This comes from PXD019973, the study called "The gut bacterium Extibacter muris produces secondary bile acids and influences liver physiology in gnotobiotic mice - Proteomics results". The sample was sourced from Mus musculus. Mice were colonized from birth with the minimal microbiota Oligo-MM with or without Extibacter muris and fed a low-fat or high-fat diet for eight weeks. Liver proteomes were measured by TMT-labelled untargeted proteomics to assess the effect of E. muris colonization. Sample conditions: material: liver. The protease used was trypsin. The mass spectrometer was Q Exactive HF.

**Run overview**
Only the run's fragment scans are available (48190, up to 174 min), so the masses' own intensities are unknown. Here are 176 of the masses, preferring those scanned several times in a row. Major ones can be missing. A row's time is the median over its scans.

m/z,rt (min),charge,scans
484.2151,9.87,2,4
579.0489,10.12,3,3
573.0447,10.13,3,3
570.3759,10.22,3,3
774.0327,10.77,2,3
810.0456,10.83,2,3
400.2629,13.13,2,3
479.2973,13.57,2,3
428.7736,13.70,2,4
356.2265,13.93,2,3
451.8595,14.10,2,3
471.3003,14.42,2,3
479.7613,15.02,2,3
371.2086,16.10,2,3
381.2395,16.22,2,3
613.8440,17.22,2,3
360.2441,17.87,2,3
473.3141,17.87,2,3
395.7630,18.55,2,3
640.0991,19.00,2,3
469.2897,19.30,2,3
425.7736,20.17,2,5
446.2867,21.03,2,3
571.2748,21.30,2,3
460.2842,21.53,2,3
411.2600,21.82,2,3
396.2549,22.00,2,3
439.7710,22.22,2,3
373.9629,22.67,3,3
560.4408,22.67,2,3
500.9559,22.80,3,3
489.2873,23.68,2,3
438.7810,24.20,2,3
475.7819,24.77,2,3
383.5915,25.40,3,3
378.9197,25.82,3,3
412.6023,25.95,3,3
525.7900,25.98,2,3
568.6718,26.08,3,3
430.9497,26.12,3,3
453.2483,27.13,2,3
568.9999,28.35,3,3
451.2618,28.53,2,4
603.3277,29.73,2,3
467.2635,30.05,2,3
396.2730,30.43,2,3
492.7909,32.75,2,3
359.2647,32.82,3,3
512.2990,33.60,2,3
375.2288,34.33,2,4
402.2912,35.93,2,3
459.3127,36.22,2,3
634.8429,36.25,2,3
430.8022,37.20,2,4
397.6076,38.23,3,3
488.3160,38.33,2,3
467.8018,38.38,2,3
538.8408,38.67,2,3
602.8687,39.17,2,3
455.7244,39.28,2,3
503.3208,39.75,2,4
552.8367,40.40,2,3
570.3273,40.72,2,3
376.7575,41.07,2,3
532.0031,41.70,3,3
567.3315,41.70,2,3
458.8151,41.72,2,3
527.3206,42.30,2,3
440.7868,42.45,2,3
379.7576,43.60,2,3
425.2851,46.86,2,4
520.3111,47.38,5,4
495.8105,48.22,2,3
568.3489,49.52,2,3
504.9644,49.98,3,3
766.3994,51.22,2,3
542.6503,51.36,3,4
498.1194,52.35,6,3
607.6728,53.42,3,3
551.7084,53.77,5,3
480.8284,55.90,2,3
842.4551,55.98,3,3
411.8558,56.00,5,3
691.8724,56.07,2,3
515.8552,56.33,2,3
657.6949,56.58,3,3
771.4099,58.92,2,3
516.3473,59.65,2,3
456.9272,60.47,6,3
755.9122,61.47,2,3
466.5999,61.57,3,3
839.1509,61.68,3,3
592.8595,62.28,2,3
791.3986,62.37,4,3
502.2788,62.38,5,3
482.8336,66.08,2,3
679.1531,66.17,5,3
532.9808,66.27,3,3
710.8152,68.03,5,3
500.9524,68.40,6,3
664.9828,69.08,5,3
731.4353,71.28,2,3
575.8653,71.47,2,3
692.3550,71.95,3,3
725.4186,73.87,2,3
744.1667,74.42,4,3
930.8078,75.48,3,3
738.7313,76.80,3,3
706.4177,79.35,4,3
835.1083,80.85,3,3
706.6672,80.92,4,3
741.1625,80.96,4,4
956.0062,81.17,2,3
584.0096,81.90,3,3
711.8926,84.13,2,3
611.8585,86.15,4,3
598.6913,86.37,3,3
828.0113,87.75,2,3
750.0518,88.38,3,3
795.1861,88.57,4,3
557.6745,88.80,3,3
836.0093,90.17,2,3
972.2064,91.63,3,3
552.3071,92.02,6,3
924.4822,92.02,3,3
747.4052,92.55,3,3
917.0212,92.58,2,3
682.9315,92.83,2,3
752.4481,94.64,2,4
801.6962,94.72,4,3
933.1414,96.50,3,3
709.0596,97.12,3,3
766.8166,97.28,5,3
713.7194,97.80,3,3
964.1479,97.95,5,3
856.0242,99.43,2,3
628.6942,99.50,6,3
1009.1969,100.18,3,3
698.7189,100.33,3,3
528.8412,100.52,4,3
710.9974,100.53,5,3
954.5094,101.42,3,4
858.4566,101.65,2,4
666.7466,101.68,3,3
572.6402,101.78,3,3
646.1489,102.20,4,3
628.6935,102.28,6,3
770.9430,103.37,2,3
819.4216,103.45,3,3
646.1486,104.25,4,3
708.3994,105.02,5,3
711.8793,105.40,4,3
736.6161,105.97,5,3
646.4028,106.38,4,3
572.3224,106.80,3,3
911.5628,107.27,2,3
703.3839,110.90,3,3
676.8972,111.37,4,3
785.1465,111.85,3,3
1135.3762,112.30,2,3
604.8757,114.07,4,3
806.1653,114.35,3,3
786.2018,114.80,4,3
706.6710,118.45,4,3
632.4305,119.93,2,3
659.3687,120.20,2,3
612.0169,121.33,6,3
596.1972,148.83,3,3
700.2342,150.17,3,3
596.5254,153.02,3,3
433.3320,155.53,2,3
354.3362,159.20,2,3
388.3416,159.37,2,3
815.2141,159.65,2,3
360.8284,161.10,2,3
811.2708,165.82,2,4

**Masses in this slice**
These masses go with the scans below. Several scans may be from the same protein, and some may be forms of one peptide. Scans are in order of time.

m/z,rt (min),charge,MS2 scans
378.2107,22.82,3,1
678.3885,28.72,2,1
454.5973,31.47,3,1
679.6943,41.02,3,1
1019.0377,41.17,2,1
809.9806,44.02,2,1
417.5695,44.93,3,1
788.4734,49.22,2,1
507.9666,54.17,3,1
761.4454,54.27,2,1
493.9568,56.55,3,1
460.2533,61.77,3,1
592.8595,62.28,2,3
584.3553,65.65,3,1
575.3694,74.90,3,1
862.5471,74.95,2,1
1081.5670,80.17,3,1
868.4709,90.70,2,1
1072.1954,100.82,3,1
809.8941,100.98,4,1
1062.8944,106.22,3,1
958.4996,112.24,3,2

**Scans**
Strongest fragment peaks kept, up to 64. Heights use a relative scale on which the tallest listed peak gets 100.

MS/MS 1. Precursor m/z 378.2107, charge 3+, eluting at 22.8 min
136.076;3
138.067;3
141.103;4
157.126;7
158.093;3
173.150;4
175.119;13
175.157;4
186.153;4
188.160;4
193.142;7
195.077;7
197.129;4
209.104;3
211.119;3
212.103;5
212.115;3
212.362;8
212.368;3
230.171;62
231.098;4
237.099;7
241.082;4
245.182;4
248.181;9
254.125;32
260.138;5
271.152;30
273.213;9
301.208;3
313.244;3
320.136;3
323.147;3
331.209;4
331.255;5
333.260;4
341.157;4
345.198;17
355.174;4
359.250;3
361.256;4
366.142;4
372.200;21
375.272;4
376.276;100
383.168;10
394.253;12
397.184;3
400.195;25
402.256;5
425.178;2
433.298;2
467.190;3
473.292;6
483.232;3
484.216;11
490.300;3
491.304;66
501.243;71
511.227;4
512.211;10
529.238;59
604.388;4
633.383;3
Fragment ions:
y(1) +K(+229.16) 376.28
y(2) +D 491.30
y(3) +L 604.39
b(2) +NR 271.15
b(3) +E 400.20
b(4) +E 529.24
y(1)-NH3 359.25
y(2)-H2O 473.29
b(2)-NH3 254.13
b(3)-NH3 383.17
b(4)-H2O 511.23
b(4)-NH3 512.21
a(4) 501.24
tag ion 230.17
Peptide matches:
1. NREELDK(+229.16) [98%]
From: Keratin, type I cytoskeletal 18 (Krt18, P05784) (or a close relative)

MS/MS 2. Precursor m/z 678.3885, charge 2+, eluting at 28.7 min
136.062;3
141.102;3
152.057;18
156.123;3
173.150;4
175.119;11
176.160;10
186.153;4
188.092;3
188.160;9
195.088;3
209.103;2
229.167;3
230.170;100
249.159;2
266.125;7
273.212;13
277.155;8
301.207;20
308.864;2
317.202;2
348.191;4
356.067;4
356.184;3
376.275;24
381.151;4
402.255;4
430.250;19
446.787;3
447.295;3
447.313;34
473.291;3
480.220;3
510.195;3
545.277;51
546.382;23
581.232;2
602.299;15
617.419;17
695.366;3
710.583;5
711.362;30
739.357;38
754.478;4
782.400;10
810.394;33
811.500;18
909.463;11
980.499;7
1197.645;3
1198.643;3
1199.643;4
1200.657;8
Fragment ions:
y(1) +K(+229.16) 376.28
y(2) +A 447.31
y(3) +V 546.38
y(4) +A 617.42
y(5) +H 754.48
y(6) +G 811.50
b(1) +(+229.16)-A 301.21
b(2) +E 430.25
b(3) +D 545.28
b(4) +G 602.30
b(5) +H 739.36
b(6) +A 810.39
b(7) +V 909.46
b(8) +A 980.50
a(1) 273.21
a(2) 402.26
a(5) 711.36
a(6) 782.40
internal GH 195.09
internal HA 209.10
internal GHA 266.13
internal DGHA 381.15
tag ion 230.17
Peptide matches:
1. (+229.16)-AEDGHAVAK(+229.16) [99%]
From: Lamin-B2 (Lmnb2, P21619)

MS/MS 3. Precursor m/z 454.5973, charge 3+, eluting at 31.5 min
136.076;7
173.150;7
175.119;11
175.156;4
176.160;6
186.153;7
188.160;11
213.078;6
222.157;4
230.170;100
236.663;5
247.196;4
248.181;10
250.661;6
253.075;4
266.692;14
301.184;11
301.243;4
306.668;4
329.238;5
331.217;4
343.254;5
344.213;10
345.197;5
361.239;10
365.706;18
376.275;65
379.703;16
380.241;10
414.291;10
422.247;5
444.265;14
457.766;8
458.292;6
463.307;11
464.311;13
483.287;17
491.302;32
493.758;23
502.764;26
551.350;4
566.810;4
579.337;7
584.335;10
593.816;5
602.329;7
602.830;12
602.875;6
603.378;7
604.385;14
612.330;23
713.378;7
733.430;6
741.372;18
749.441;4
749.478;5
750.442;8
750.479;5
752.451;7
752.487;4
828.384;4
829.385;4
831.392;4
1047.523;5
Against scan 1, this peptide measures about 229.16 Da heavier. Recurring here: scan 1's y(1), y(2) and y(3).
Fragment ions:
y(1) +K(+229.16) 376.28
y(2) +D 491.30
y(3) +L 604.39
y(4) +E 733.43
b(1) +(+229.16)-N 344.21
b(2)²⁺ +R 250.66
b(4)²⁺ +EE 379.70
b(6)²⁺ +LD 493.76
b(2)-NH3 483.29
b(3)-NH3 612.33
b(3)-NH3²⁺ 306.67
b(4)-NH3 741.37
tag ion 230.17
Peptide matches:
1. (+229.16)-NREELDK(+229.16) [99%]
From: Keratin, type I cytoskeletal 18 (Krt18, P05784) (or a close relative)

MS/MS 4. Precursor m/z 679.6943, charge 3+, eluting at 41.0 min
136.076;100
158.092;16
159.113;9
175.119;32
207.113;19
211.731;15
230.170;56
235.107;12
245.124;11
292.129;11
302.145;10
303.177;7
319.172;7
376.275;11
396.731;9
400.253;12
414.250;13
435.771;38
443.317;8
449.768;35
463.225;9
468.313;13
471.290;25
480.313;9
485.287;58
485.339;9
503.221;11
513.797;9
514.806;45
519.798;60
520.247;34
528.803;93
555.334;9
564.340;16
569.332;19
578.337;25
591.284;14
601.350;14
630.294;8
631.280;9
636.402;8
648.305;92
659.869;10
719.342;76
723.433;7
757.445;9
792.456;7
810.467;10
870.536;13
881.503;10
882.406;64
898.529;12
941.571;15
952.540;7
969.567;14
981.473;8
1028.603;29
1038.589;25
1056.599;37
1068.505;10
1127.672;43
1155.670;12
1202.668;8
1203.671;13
Fragment ions:
y(1) +R 175.12
y(3) +GS 319.17
y(5) +GS 463.23
y(6) +G 520.25
y(7) +A 591.28
y(8) +G 648.31
y(9) +A 719.34
y(10) +Y 882.41
y(11) +V 981.47
y(12) +S 1068.51
b(2) +(+229.16)-VR 485.34
b(6)²⁺ 414.25
b(7) +A 898.53
b(7)²⁺ 449.77
b(8) +A 969.57
b(8)²⁺ 485.29
b(9) +S 1056.60
b(9)²⁺ 528.80
b(10) +V 1155.67
b(10)²⁺ 578.34
b(11)²⁺ +Y 659.87
y(1)-NH3 158.09
y(2)-NH3 245.12
y(3)-NH3 302.15
y(6)-NH3 503.22
y(8)-H2O 630.29
y(8)-NH3 631.28
b(2)-NH3 468.31
b(4)-NH3 636.40
b(5)-NH3 723.43
b(6)-NH3 810.47
b(7)-NH3 881.50
b(8)-NH3 952.54
b(9)-H2O 1038.59
b(9)-H2O²⁺ 519.80
b(10)-H2O²⁺ 569.33
a(7) 870.54
a(8) 941.57
a(9) 1028.60
a(10) 1127.67
internal YA-CO 207.11
internal YA 235.11
internal YAG 292.13
immonium Y 136.08
tag ion 230.17
Peptide matches:
1. (+229.16)-VRPASSAASVYAGAGGSGSR [99%]
From: Keratin, type I cytoskeletal 18 (Krt18, P05784) (or a close relative)

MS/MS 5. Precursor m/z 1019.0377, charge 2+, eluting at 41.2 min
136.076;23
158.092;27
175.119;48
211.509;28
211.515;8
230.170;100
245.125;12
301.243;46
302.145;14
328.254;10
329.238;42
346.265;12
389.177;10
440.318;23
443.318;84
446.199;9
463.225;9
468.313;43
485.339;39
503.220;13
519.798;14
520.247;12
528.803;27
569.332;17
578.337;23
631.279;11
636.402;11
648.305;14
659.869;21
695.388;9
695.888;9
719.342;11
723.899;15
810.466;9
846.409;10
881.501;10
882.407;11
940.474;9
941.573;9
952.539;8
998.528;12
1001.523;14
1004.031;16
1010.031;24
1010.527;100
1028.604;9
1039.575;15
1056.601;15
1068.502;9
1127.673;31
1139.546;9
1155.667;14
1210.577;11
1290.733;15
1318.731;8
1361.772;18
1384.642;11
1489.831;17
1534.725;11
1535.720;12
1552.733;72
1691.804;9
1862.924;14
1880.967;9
Same neutral mass as scan 4, at another charge and at about the same time. The peaks in common include scan 4's b(11)²⁺, y(1), y(5), y(6), y(8), y(9), y(10) and y(12).
Fragment ions:
y(1) +R 175.12
y(5) 463.23
y(6) +G 520.25
y(8) +GA 648.31
y(9) +A 719.34
y(10) +Y 882.41
y(12) +SV 1068.50
y(13) +A 1139.55
y(14) +A 1210.58
y(16) +SS 1384.64
y(18) +PA 1552.73
b(1) +(+229.16)-V 329.24
b(2) +R 485.34
b(9) 1056.60
b(10) +V 1155.67
b(10)²⁺ 578.34
b(11) +Y 1318.73
b(11)²⁺ 659.87
b(12)²⁺ +A 695.39
b(13)²⁺ +G 723.90
y(1)-NH3 158.09
y(2)-NH3 245.13
y(3)-NH3 302.15
y(4)-NH3 389.18
y(5)-NH3 446.20
y(6)-NH3 503.22
y(8)-NH3 631.28
y(18)-H2O 1534.73
y(18)-NH3 1535.72
y(19)-NH3 1691.80
y(19)-NH3²⁺ 846.41
b(2)-NH3 468.31
b(4)-NH3 636.40
b(6)-NH3 810.47
b(7)-NH3 881.50
b(8)-NH3 952.54
b(9)-NH3 1039.58
b(10)-H2O²⁺ 569.33
a(1) 301.24
a(9) 1028.60
a(10) 1127.67
a(11) 1290.73
p-H2O²⁺ 1010.03
p-NH3²⁺ 1010.53
immonium Y 136.08
tag ion 230.17
b(12)²⁺ 13C 695.89
Peptide matches:
1. (+229.16)-VRPASSAASVYAGAGGSGSR [99%]
From: Keratin, type I cytoskeletal 18 (Krt18, P05784) (or a close relative)

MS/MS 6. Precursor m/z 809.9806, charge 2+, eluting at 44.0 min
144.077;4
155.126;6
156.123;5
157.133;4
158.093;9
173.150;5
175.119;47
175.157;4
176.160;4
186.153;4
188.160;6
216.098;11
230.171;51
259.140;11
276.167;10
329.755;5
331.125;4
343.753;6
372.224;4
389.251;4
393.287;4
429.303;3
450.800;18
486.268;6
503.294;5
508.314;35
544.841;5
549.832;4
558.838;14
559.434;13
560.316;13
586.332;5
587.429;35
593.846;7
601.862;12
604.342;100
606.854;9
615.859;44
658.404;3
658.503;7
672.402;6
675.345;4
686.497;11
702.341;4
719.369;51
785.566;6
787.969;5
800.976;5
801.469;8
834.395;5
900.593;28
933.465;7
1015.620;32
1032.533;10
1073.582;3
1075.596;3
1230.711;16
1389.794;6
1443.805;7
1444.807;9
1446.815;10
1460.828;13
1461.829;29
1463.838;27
Fragment ions:
y(1) +R 175.12
y(2) +T 276.17
y(3) +I 389.25
y(4) +N 503.29
y(5) +T 604.34
y(6) +D 719.37
y(7) +D 834.40
y(8) +V 933.47
y(9) +V 1032.53
b(1) +(+229.16)-K(+229.16) 587.43
b(2) +V 686.50
b(3) +V 785.57
b(4) +D 900.59
b(5) +D 1015.62
b(5)²⁺ 508.31
b(6)²⁺ +T 558.84
b(7) +N 1230.71
b(7)²⁺ 615.86
b(8)²⁺ +I 672.40
y(1)-NH3 158.09
y(2)-NH3 259.14
y(3)-NH3 372.22
y(4)-NH3 486.27
y(5)-H2O 586.33
y(6)-NH3 702.34
b(6)-H2O²⁺ 549.83
b(7)-H2O²⁺ 606.85
a(1) 559.43
a(2) 658.50
p-H2O²⁺ 800.98
p-NH3²⁺ 801.47
internal TN 216.10
internal DTN 331.13
tag ion 230.17
Peptide matches:
1. (+229.16)-K(+229.16)VVDDTNITR [99%]
From: Keratin, type I cytoskeletal 18 (Krt18, P05784) (or a close relative)

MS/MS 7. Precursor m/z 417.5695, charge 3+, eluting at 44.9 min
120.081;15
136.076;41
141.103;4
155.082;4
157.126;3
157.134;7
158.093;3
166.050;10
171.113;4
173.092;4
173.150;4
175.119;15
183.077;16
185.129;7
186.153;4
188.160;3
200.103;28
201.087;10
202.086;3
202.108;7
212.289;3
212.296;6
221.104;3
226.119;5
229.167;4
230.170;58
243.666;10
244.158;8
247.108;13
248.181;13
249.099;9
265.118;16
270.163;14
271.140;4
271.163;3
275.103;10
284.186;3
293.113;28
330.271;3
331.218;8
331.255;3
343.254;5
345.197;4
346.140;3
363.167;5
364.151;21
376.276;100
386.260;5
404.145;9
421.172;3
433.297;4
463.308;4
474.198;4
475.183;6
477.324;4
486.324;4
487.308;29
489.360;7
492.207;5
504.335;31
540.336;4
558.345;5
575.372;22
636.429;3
Fragment ions:
y(1) +K(+229.16) 376.28
y(2) +Q 504.34
y(3) +A 575.37
b(2) +AQ 200.10
b(3) +Y 363.17
b(4) +E 492.21
y(2)-H2O 486.32
y(2)-NH3 487.31
y(2)-NH3²⁺ 244.16
y(3)-NH3 558.35
b(2)-NH3 183.08
b(3)-NH3 346.14
b(4)-H2O 474.20
b(4)-NH3 475.18
internal AL-CO 157.13
internal EA-CO 173.09
internal AL 185.13
internal EA 201.09
internal YE-CO 265.12
internal YE-H2O 275.10
internal YE 293.11
internal YEA 364.15
internal QYE 421.17
immonium Y 136.08
tag ion 230.17
Peptide matches:
1. AQYEALAQK(+229.16) [99%]
From: Keratin, type I cytoskeletal 18 (Krt18, P05784) (or a close relative)

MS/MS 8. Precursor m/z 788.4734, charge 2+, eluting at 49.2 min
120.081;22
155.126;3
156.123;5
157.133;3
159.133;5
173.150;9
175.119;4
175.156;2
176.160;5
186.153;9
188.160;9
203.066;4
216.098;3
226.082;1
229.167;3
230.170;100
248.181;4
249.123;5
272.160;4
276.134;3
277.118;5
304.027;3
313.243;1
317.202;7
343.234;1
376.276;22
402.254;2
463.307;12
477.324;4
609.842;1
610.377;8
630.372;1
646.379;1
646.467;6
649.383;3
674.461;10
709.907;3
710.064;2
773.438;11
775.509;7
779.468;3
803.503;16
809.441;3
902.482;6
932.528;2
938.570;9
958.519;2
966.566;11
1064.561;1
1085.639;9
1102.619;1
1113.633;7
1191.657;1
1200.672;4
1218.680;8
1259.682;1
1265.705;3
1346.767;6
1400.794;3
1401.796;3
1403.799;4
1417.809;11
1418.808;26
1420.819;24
Fragment ions:
y(1) +K(+229.16) 376.28
y(2) +S 463.31
y(3) +F 610.38
y(4) +Y 773.44
y(5) +E 902.48
y(6)²⁺ +K(+229.16) 630.37
b(1) +(+229.16)-S 317.20
b(2) +K(+229.16) 674.46
b(3) +E 803.50
b(4) +Y 966.57
b(5) +F 1113.63
b(6) +S 1200.67
a(2) 646.47
a(3) 775.51
a(4) 938.57
a(5) 1085.64
p-H2O²⁺ 779.47
immonium F 120.08
tag ion 230.17
Peptide matches:
1. (+229.16)-SK(+229.16)EYFSK(+229.16) [99%]
From: Peroxiredoxin-1 (Prdx1, P35700) (or a close relative)

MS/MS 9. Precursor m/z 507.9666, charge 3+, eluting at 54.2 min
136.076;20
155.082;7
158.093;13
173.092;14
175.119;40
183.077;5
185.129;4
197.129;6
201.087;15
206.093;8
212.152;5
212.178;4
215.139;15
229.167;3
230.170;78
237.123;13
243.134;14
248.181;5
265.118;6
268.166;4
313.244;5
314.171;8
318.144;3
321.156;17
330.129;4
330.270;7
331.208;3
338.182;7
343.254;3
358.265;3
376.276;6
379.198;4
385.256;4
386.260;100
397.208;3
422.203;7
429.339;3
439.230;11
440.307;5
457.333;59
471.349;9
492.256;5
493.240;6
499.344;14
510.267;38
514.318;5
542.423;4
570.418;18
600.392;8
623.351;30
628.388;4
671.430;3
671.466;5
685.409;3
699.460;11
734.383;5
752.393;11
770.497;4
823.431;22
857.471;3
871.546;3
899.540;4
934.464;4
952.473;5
Fragment ions:
y(1) +R 175.12
y(2) +Y 338.18
y(3) +T 439.23
y(4) +A 510.27
y(5) +I 623.35
y(6) +E 752.39
y(7) +A 823.43
y(8) +E 952.47
b(2) +VK(+229.16) 457.33
b(3) +L 570.42
b(4) +E 699.46
b(5) +A 770.50
b(6) +E 899.54
y(1)-NH3 158.09
y(2)-NH3 321.16
y(3)-NH3 422.20
y(4)-H2O 492.26
y(4)-NH3 493.24
y(6)-H2O 734.38
y(8)-H2O 934.46
b(2)-NH3 440.31
a(2) 429.34
a(3) 542.42
a(4) 671.47
a(6) 871.55
internal AT-H2O 155.08
internal AT 173.09
internal EA-H2O 183.08
internal IA 185.13
internal EA 201.09
internal LE-CO 215.14
internal TY-CO 237.12
internal LE 243.13
internal TY 265.12
internal LEA 314.17
internal EAE 330.13
internal K(+229.16)L 471.35
internal K(+229.16)LE 600.39
internal K(+229.16)LEA 671.43
immonium Y 136.08
tag ion 230.17
Peptide matches:
1. VK(+229.16)LEAEIATYR [99%]
From: Keratin, type I cytoskeletal 18 (Krt18, P05784) (or a close relative)

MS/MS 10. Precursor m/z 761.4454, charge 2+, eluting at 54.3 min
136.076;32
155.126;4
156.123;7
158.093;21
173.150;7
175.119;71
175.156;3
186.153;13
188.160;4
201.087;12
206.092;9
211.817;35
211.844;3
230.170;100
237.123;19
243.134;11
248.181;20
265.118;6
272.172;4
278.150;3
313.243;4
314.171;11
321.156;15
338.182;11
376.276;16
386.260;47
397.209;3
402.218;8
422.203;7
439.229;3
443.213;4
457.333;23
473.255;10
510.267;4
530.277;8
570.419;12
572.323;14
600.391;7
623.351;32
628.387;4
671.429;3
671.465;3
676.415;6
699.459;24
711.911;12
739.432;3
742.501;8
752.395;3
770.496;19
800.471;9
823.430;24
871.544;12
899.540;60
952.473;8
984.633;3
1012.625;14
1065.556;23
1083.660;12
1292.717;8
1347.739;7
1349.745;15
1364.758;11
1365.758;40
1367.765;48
The same neutral mass as scan 9, at another charge and at about the same time. Shared peaks include that scan's y(1), y(2), y(3), y(4), y(5), y(6), y(7) and y(8).
Fragment ions:
y(1) +R 175.12
y(2) +Y 338.18
y(3) +T 439.23
y(4) +A 510.27
y(5) +I 623.35
y(6) +E 752.40
y(7) +A 823.43
y(8) +E 952.47
y(9) +L 1065.56
y(10)²⁺ +K(+229.16) 711.91
b(2) +VK(+229.16) 457.33
b(3) +L 570.42
b(4) +E 699.46
b(5) +A 770.50
b(6) +E 899.54
b(7) +I 1012.63
b(8) +A 1083.66
y(1)-NH3 158.09
y(2)-NH3 321.16
y(3)-NH3 422.20
a(4) 671.47
a(5) 742.50
a(6) 871.54
a(7) 984.63
internal EA 201.09
internal TY-CO 237.12
internal LE 243.13
internal TY 265.12
internal LEA 314.17
internal LEAE 443.21
internal K(+229.16)LE 600.39
internal K(+229.16)LEA 671.43
immonium Y 136.08
tag ion 230.17
Peptide matches:
1. VK(+229.16)LEAEIATYR [99%]
From: Keratin, type I cytoskeletal 18 (Krt18, P05784) (or a close relative)

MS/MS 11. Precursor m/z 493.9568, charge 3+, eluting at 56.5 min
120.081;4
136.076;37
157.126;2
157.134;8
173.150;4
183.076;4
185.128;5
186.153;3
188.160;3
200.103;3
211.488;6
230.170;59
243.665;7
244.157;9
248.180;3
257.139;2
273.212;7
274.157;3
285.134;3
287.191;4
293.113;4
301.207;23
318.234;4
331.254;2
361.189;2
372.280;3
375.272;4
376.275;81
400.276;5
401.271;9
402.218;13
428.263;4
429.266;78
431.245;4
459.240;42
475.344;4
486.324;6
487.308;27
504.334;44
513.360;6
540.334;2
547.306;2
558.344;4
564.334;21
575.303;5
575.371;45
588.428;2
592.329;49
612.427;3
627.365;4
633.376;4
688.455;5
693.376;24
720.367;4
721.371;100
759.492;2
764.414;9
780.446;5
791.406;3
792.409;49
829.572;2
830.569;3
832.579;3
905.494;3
Against scan 7, this peptide measures about 229.16 Da heavier. The peaks in common include scan 7's y(1), y(2) and y(3). Moved by the same mass: that scan's b(2) to 429.27, b(3) to 592.33, b(4) to 721.37.
Fragment ions:
y(1) +K(+229.16) 376.28
y(2) +Q 504.33
y(3) +A 575.37
y(4) +L 688.46
y(5) +A 759.49
b(1) +(+229.16)-A 301.21
b(2) +Q 429.27
b(3) +Y 592.33
b(4) +E 721.37
b(5) +A 792.41
b(6) +L 905.49
y(2)-H2O 486.32
y(2)-NH3 487.31
y(2)-NH3²⁺ 244.16
y(3)-NH3 558.34
b(3)-NH3 575.30
a(1) 273.21
a(2) 401.27
a(3) 564.33
a(4) 693.38
a(5) 764.41
internal AL-CO 157.13
internal AL 185.13
internal AQ 200.10
internal YE 293.11
immonium Y 136.08
tag ion 230.17
Peptide matches:
1. (+229.16)-AQYEALAQK(+229.16) [99%]
From: Keratin, type I cytoskeletal 18 (Krt18, P05784) (or a close relative)

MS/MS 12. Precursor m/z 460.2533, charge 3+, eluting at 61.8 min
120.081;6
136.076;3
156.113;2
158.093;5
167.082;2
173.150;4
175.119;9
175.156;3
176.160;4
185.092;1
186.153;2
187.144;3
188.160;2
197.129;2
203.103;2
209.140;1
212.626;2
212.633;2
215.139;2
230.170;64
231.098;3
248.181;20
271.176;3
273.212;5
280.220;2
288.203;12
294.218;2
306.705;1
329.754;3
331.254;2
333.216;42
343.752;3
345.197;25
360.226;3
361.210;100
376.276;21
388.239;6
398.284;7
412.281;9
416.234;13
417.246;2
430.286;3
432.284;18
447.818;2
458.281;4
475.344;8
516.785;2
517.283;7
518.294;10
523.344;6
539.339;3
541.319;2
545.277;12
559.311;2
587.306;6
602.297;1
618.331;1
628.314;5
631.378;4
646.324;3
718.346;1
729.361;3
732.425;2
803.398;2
Fragment ions:
y(1) +R 175.12
y(2) +L 288.20
y(3) +E 417.25
y(4) +T 518.29
y(5) +L 631.38
y(6) +T 732.43
y(9)²⁺ +AET 517.28
b(1) +(+229.16)-D 345.20
b(2) +A 416.23
b(3) +E 545.28
b(4) +T 646.32
y(1)-NH3 158.09
y(2)-NH3 271.18
b(4)-H2O 628.31
b(5)-H2O 729.36
a(2) 388.24
a(4) 618.33
tag ion 230.17
Peptide matches:
1. (+229.16)-DAETTLTELR as its M+1 isotope [99%]
From: Keratin, type I cytoskeletal 18 (Krt18, P05784) (or a close relative)

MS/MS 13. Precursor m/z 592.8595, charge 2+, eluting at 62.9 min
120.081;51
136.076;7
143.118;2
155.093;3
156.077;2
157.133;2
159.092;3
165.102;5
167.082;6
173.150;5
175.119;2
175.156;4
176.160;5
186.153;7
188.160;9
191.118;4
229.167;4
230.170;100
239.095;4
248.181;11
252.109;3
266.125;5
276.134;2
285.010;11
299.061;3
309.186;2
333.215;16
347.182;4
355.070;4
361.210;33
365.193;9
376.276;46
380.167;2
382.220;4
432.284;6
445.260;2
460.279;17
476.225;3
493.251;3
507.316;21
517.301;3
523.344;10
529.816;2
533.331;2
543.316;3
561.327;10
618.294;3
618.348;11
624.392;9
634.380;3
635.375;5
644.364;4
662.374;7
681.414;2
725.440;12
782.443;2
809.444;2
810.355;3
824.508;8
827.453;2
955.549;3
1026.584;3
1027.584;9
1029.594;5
Fragment ions: none
Peptide matches: not identified

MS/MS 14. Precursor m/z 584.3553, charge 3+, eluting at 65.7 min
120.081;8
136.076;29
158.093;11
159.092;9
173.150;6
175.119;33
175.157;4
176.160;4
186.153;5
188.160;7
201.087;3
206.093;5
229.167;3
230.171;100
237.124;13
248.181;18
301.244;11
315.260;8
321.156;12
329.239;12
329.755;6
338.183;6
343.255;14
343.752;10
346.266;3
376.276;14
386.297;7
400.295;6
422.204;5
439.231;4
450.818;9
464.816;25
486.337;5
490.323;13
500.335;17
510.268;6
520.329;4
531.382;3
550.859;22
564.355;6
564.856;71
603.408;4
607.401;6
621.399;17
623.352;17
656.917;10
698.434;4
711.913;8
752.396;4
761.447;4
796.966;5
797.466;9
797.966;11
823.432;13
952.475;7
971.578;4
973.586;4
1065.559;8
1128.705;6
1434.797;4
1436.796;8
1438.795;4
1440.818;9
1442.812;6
Against scan 9, the neutral mass is about 229.17 Da heavier. Shared peaks include scan 9's y(1), y(2), y(3), y(4), y(5), y(6), y(7) and y(8). Moved by the same mass: that scan's b(6) to 1128.71.
Fragment ions:
y(1) +R 175.12
y(2) +Y 338.18
y(3) +T 439.23
y(4) +A 510.27
y(5) +I 623.35
y(6) +E 752.40
y(7) +A 823.43
y(8) +E 952.48
y(9) +L 1065.56
y(10)²⁺ +K(+229.16) 711.91
b(1) +(+229.16)-V 329.24
b(2)²⁺ +K(+229.16) 343.75
b(3)²⁺ +L 400.30
b(4)²⁺ +E 464.82
b(5)²⁺ +A 500.34
b(6) +E 1128.71
b(6)²⁺ 564.86
b(7)²⁺ +I 621.40
b(8)²⁺ +A 656.92
y(1)-NH3 158.09
y(2)-NH3 321.16
y(3)-NH3 422.20
b(9)-H2O²⁺ 698.43
a(1) 301.24
internal EA 201.09
immonium Y 136.08
tag ion 230.17
Peptide matches:
1. (+229.16)-VK(+229.16)LEAEIATYR [99%]
From: Keratin, type I cytoskeletal 18 (Krt18, P05784) (or a close relative)

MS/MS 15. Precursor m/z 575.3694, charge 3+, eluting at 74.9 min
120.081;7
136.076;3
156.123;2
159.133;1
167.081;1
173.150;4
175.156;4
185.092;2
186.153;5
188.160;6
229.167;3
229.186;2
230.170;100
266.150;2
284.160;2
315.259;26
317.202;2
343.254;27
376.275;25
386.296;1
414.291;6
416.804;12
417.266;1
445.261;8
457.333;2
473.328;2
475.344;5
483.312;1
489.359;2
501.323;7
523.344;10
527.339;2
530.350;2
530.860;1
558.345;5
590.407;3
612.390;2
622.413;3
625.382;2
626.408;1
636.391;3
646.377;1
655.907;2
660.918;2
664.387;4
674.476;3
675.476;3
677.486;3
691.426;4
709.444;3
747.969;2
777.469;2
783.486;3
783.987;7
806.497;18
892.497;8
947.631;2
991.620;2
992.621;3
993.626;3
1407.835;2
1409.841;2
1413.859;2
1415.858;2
Fragment ions:
y(1) +K(+229.16) 376.28
y(2) +V 475.34
y(3)²⁺ +K(+229.16) 416.80
y(4) +D 947.63
y(5)²⁺ +L 530.86
y(6)²⁺ +Y 612.39
y(7)²⁺ +S 655.91
y(8)²⁺ +A 691.43
b(1) +(+229.16)-L 343.25
b(2) +A 414.29
b(3) +S 501.32
b(4) +Y 664.39
b(5) +L 777.47
b(6) +D 892.50
b(7)²⁺ +K(+229.16) 625.38
y(2)-H2O 457.33
b(3)-H2O 483.31
b(4)-H2O 646.38
a(1) 315.26
a(2) 386.30
a(3) 473.33
a(4) 636.39
immonium Y 136.08
tag ion 230.17
Peptide matches:
1. (+229.16)-LASYLDK(+229.16)VK(+229.16) [99%]
From: Keratin, type I cytoskeletal 18 (Krt18, P05784) (or a close relative)

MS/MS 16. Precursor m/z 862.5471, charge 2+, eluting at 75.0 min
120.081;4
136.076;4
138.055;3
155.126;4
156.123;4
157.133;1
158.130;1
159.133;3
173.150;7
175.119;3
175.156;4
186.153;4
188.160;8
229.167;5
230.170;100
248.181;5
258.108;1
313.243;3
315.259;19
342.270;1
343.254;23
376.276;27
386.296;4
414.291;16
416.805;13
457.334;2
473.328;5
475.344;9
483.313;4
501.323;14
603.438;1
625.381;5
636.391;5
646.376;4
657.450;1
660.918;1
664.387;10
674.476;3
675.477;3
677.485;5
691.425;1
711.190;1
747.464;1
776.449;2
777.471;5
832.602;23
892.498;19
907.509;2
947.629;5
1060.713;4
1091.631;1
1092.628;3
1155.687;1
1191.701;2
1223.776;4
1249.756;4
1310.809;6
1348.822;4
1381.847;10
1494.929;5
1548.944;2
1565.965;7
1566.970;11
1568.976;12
The same neutral mass as scan 15, in a different charge state and at about the same time. Shared peaks include that scan's b(4), b(5), b(6), b(7)²⁺, y(1), y(2), y(4) and y(8)²⁺.
Fragment ions:
y(1) +K(+229.16) 376.28
y(2) +V 475.34
y(3) +K(+229.16) 832.60
y(4) +D 947.63
y(5) +L 1060.71
y(6) +Y 1223.78
y(7) +S 1310.81
y(8) +A 1381.85
y(8)²⁺ 691.43
b(1) +(+229.16)-L 343.25
b(2) +A 414.29
b(3) +S 501.32
b(4) +Y 664.39
b(5) +L 777.47
b(6) +D 892.50
b(7) +K(+229.16) 1249.76
b(7)²⁺ 625.38
b(8) +V 1348.82
y(2)-H2O 457.33
b(3)-H2O 483.31
b(4)-H2O 646.38
a(1) 315.26
a(2) 386.30
a(3) 473.33
a(4) 636.39
immonium Y 136.08
tag ion 230.17
Peptide matches:
1. (+229.16)-LASYLDK(+229.16)VK(+229.16) [99%]
From: Keratin, type I cytoskeletal 18 (Krt18, P05784) (or a close relative)

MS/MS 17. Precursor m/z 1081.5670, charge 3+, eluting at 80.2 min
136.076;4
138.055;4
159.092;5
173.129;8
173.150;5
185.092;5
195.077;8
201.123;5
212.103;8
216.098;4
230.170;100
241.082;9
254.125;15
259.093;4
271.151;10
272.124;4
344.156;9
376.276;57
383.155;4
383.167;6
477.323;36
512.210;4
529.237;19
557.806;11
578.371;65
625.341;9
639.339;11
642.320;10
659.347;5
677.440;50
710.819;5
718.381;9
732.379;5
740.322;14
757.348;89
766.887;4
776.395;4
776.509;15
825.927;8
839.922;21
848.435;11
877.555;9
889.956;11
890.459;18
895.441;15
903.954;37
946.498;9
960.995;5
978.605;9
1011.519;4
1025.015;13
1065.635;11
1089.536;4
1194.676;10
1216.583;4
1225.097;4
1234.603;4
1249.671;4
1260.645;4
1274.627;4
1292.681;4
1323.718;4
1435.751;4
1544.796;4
Against scan 1, this peptide measures about 2110.07 Da heavier. Recurring here: scan 1's b(2), b(4) and y(1).
Fragment ions:
y(1) +K(+229.16) 376.28
y(2) +T 477.32
y(3) +T 578.37
y(4) +V 677.44
y(5) +V 776.51
y(6) +T 877.56
y(7) +T 978.61
y(8) +S 1065.64
y(9) +E 1194.68
y(10) +E 1323.72
b(2) +NR 271.15
b(4) +EE 529.24
b(5) +L 642.32
b(6) +D 757.35
b(7)²⁺ +K(+229.16) 557.81
b(8)²⁺ +Y 639.34
b(9)²⁺ +W 732.38
b(11)²⁺ +SQ 839.92
b(12)²⁺ +Q 903.95
b(14)²⁺ +IE 1025.02
b(15)²⁺ +E 1089.54
y(18)-NH3²⁺ 1292.68
b(2)-NH3 254.13
b(3)-NH3 383.17
b(4)-NH3 512.21
b(6)-NH3 740.32
b(8)-NH3 1260.65
b(10)-H2O²⁺ 766.89
b(12)-NH3²⁺ 895.44
b(18)-H2O²⁺ 1225.10
b(19)-H2O²⁺ 1274.63
internal TV-CO 173.13
internal TV 201.12
internal SQ 216.10
internal EE-H2O 241.08
internal EE 259.09
internal SQQ 344.16
immonium Y 136.08
immonium W 159.09
tag ion 230.17
Peptide matches:
1. NREELDK(+229.16)YWSQQIEESTTVVTTK(+229.16) [99%]
From: Keratin, type I cytoskeletal 18 (Krt18, P05784) (or a close relative)

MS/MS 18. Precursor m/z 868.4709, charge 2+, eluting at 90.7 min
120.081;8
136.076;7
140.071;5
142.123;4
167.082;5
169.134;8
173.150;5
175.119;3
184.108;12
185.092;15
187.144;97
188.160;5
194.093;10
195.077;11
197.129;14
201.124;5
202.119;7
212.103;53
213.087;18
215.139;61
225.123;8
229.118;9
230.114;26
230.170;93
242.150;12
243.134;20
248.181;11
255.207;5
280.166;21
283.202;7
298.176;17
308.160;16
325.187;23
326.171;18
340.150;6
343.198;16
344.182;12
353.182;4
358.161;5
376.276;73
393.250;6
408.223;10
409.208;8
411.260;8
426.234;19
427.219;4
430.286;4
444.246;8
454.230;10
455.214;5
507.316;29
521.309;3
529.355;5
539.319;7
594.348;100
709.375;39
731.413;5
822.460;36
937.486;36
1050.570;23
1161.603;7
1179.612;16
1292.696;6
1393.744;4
Fragment ions:
y(1) +K(+229.16) 376.28
y(2) +M 507.32
y(3) +S 594.35
y(4) +D 709.38
y(5) +L 822.46
y(6) +D 937.49
y(7) +I 1050.57
y(8) +E 1179.61
y(9) +L 1292.70
y(10) +T 1393.74
b(2) +TL 215.14
b(3) +Q 343.20
b(4) +T 444.25
y(8)-H2O 1161.60
b(2)-H2O 197.13
b(3)-H2O 325.19
b(3)-NH3 326.17
b(4)-H2O 426.23
b(4)-NH3 427.22
b(5)-H2O 539.32
a(2) 187.14
internal ID-CO 201.12
internal QT-CO 202.12
internal QT-H2O 212.10
internal LE-H2O 225.12
internal ID 229.12
internal QT 230.11
internal LQ 242.15
internal LE 243.13
internal EID-H2O 340.15
internal TLE 344.18
internal EID 358.16
tag ion 230.17
Peptide matches:
1. TLQTLEIDLDSMK(+229.16) [99%]
From: Keratin, type I cytoskeletal 18 (Krt18, P05784) (or a close relative)

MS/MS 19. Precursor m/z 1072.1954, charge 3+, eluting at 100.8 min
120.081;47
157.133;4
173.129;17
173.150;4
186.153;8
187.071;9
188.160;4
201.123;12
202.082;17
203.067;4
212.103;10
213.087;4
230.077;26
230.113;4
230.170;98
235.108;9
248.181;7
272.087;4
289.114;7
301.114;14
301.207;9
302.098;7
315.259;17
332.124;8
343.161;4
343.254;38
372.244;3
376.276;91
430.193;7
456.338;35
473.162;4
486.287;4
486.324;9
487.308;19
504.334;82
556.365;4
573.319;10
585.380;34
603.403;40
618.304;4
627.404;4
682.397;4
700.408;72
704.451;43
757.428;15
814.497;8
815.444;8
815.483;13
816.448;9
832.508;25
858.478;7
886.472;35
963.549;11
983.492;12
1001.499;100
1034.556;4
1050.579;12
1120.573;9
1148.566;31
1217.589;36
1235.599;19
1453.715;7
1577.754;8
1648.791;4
Fragment ions:
y(1) +K(+229.16) 376.28
y(2) +Q 504.33
y(3) +V 603.40
y(4) +T 704.45
y(5) +Q 832.51
y(6) +M 963.55
y(7) +S 1050.58
y(11) 1453.72
b(1) +(+229.16)-L 343.25
b(2) +L 456.34
b(3) +E 585.38
b(4) +D 700.41
b(5) +G 757.43
b(6) +E 886.47
b(7) +D 1001.50
b(8) +F 1148.57
b(9) +S 1235.60
b(12) +LND 1577.75
b(13) +A 1648.79
y(2)-H2O 486.32
y(2)-NH3 487.31
y(5)-H2O 814.50
y(5)-NH3 815.48
b(4)-H2O 682.40
b(7)-H2O 983.49
b(9)-H2O 1217.59
a(1) 315.26
a(6) 858.48
a(8) 1120.57
internal SL-CO 173.13
internal GE 187.07
internal SL 201.12
internal SN 202.08
internal DS 203.07
internal QT-H2O 212.10
internal ND 230.08
internal QT 230.11
internal FS 235.11
internal SSN 289.11
internal NDA 301.11
internal EDG 302.10
internal LND 343.16
internal SLND 430.19
immonium F 120.08
tag ion 230.17
Peptide matches:
1. (+229.16)-LLEDGEDFSLNDALDSSNSMQTVQK(+229.16) [99%]
From: Keratin, type I cytoskeletal 18 (Krt18, P05784) (or a close relative)

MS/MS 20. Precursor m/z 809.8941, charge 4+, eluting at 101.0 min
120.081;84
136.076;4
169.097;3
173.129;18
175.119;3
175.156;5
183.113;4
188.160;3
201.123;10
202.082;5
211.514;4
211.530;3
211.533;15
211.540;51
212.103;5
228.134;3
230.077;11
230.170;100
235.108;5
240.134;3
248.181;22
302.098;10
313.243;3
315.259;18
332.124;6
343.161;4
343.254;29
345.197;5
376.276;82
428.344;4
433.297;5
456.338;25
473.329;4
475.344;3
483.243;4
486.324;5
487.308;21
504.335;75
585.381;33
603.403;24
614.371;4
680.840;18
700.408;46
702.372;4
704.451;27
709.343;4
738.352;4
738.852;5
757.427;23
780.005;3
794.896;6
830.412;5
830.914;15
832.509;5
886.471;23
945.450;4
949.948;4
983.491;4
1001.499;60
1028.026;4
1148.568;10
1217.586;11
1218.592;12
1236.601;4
Relative to scan 19, this peptide measures about 21.98 Da heavier. The peaks in common include scan 19's b(6), b(7), b(8), y(1), y(2), y(3), y(4) and y(5).
Fragment ions:
y(1) +K(+229.16) 376.28
y(2) +Q 504.34
y(3) +V 603.40
y(4) +T 704.45
y(5) +Q 832.51
y(11)²⁺ 738.35
y(12)²⁺ +L 794.90
y(13)²⁺ +A 830.41
b(1) +(+229.16)-L 343.25
b(2) +L 456.34
b(3) +E 585.38
b(4) +D 700.41
b(5) +G 757.43
b(6) +E 886.47
b(7) +D 1001.50
b(8) +F 1148.57
y(2)-H2O 486.32
y(2)-NH3 487.31
b(7)-H2O 983.49
b(9)-H2O 1217.59
a(1) 315.26
a(2) 428.34
internal SL-CO 173.13
internal SL-H2O 183.11
internal SL 201.12
internal SN 202.08
internal LN 228.13
internal ND 230.08
internal FS 235.11
internal EDG 302.10
internal LND 343.16
immonium F 120.08
tag ion 230.17
y(11)²⁺ 13C 738.85
b(9)-H2O 13C 1218.59
Peptide matches:
1. (+229.16)-LLEDGEDFSLNDALDSSNSMQTVQK(+229.16) + a sodium ion in place of a proton (+21.982 Da) (site open) [90%]
From: Keratin, type I cytoskeletal 18 (Krt18, P05784) (or a close relative)

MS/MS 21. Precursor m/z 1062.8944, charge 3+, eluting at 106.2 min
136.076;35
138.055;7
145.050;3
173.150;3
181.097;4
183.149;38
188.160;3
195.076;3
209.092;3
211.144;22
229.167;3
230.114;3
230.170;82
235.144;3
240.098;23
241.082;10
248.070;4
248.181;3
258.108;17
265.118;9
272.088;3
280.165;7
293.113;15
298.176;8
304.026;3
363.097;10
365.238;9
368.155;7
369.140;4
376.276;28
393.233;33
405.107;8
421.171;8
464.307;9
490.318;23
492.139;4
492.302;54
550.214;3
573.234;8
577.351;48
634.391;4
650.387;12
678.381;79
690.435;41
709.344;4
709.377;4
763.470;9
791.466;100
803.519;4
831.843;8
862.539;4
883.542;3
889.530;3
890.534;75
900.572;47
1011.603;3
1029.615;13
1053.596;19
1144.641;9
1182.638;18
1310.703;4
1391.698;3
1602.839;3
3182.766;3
Fragment ions: none
Peptide matches: unassigned

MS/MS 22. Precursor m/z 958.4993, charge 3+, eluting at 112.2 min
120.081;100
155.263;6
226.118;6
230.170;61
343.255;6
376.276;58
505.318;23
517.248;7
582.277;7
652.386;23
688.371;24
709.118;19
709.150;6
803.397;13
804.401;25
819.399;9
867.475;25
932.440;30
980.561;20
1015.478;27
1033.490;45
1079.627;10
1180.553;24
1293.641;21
Fragment ions:
y(1) +K(+229.16) 376.28
y(2) +E 505.32
y(3) +F 652.39
y(5) +SQ 867.48
y(6) +L 980.56
y(7) +V 1079.63
b(1) +(+229.16)-L 343.26
b(4) +TED 688.37
b(5) +D 803.40
b(6) +E 932.44
b(7) +T 1033.49
b(8) +F 1180.55
b(9) +L 1293.64
b(7)-H2O 1015.48
immonium F 120.08
tag ion 230.17
Peptide matches:
1. (+229.16)-LTEDDETFLSANASAVLSQFEK(+229.16) [99%]
From: Protein LZIC (Lzic, Q8K3C3)

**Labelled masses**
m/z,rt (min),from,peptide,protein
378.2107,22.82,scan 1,NREELDK(+229.16),Krt18 (or a close relative)
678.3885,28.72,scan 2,(+229.16)-AEDGHAVAK(+229.16),Lmnb2
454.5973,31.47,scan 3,(+229.16)-NREELDK(+229.16),Krt18 (or a close relative)
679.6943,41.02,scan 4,(+229.16)-VRPASSAASVYAGAGGSGSR,Krt18 (or a close relative)
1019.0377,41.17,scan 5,(+229.16)-VRPASSAASVYAGAGGSGSR,Krt18 (or a close relative)
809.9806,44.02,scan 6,(+229.16)-K(+229.16)VVDDTNITR,Krt18 (or a close relative)
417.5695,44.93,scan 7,AQYEALAQK(+229.16),Krt18 (or a close relative)
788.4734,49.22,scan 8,(+229.16)-SK(+229.16)EYFSK(+229.16),Prdx1 (or a close relative)
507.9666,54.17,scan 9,VK(+229.16)LEAEIATYR,Krt18 (or a close relative)
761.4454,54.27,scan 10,VK(+229.16)LEAEIATYR,Krt18 (or a close relative)
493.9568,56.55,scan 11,(+229.16)-AQYEALAQK(+229.16),Krt18 (or a close relative)
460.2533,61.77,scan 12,(+229.16)-DAETTLTELR as its M+1 isotope,Krt18 (or a close relative)
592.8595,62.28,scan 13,unlabelled,-
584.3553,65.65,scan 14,(+229.16)-VK(+229.16)LEAEIATYR,Krt18 (or a close relative)
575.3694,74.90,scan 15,(+229.16)-LASYLDK(+229.16)VK(+229.16),Krt18 (or a close relative)
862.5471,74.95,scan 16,(+229.16)-LASYLDK(+229.16)VK(+229.16),Krt18 (or a close relative)
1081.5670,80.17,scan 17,NREELDK(+229.16)YWSQQIEESTTVVTTK(+229.16),Krt18 (or a close relative)
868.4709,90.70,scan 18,TLQTLEIDLDSMK(+229.16),Krt18 (or a close relative)
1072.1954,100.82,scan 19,(+229.16)-LLEDGEDFSLNDALDSSNSMQTVQK(+229.16),Krt18 (or a close relative)
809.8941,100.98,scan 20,(+229.16)-LLEDGEDFSLNDALDSSNSMQTVQK(+229.16) with a sodium ion in place of a proton (+21.982 Da) (unlocalised),Krt18 (or a close relative)
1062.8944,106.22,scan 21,unlabelled,-
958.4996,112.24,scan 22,(+229.16)-LTEDDETFLSANASAVLSQFEK(+229.16),Lzic

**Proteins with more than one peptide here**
- Scans 1, 3, 4, 5, 6, 7, 9, 10, 11, 12, 14, 15, 16, 17, 18, 19 and 20: 10 peptides of Keratin, type I cytoskeletal 18 (Krt18, P05784). These scans cover residues 27-46, 83-91, 180-189, 247-278, 284-293, 295-307, 364-374 and 376-400 of its 423 residues. 1 of the peptides could also come from a close relative.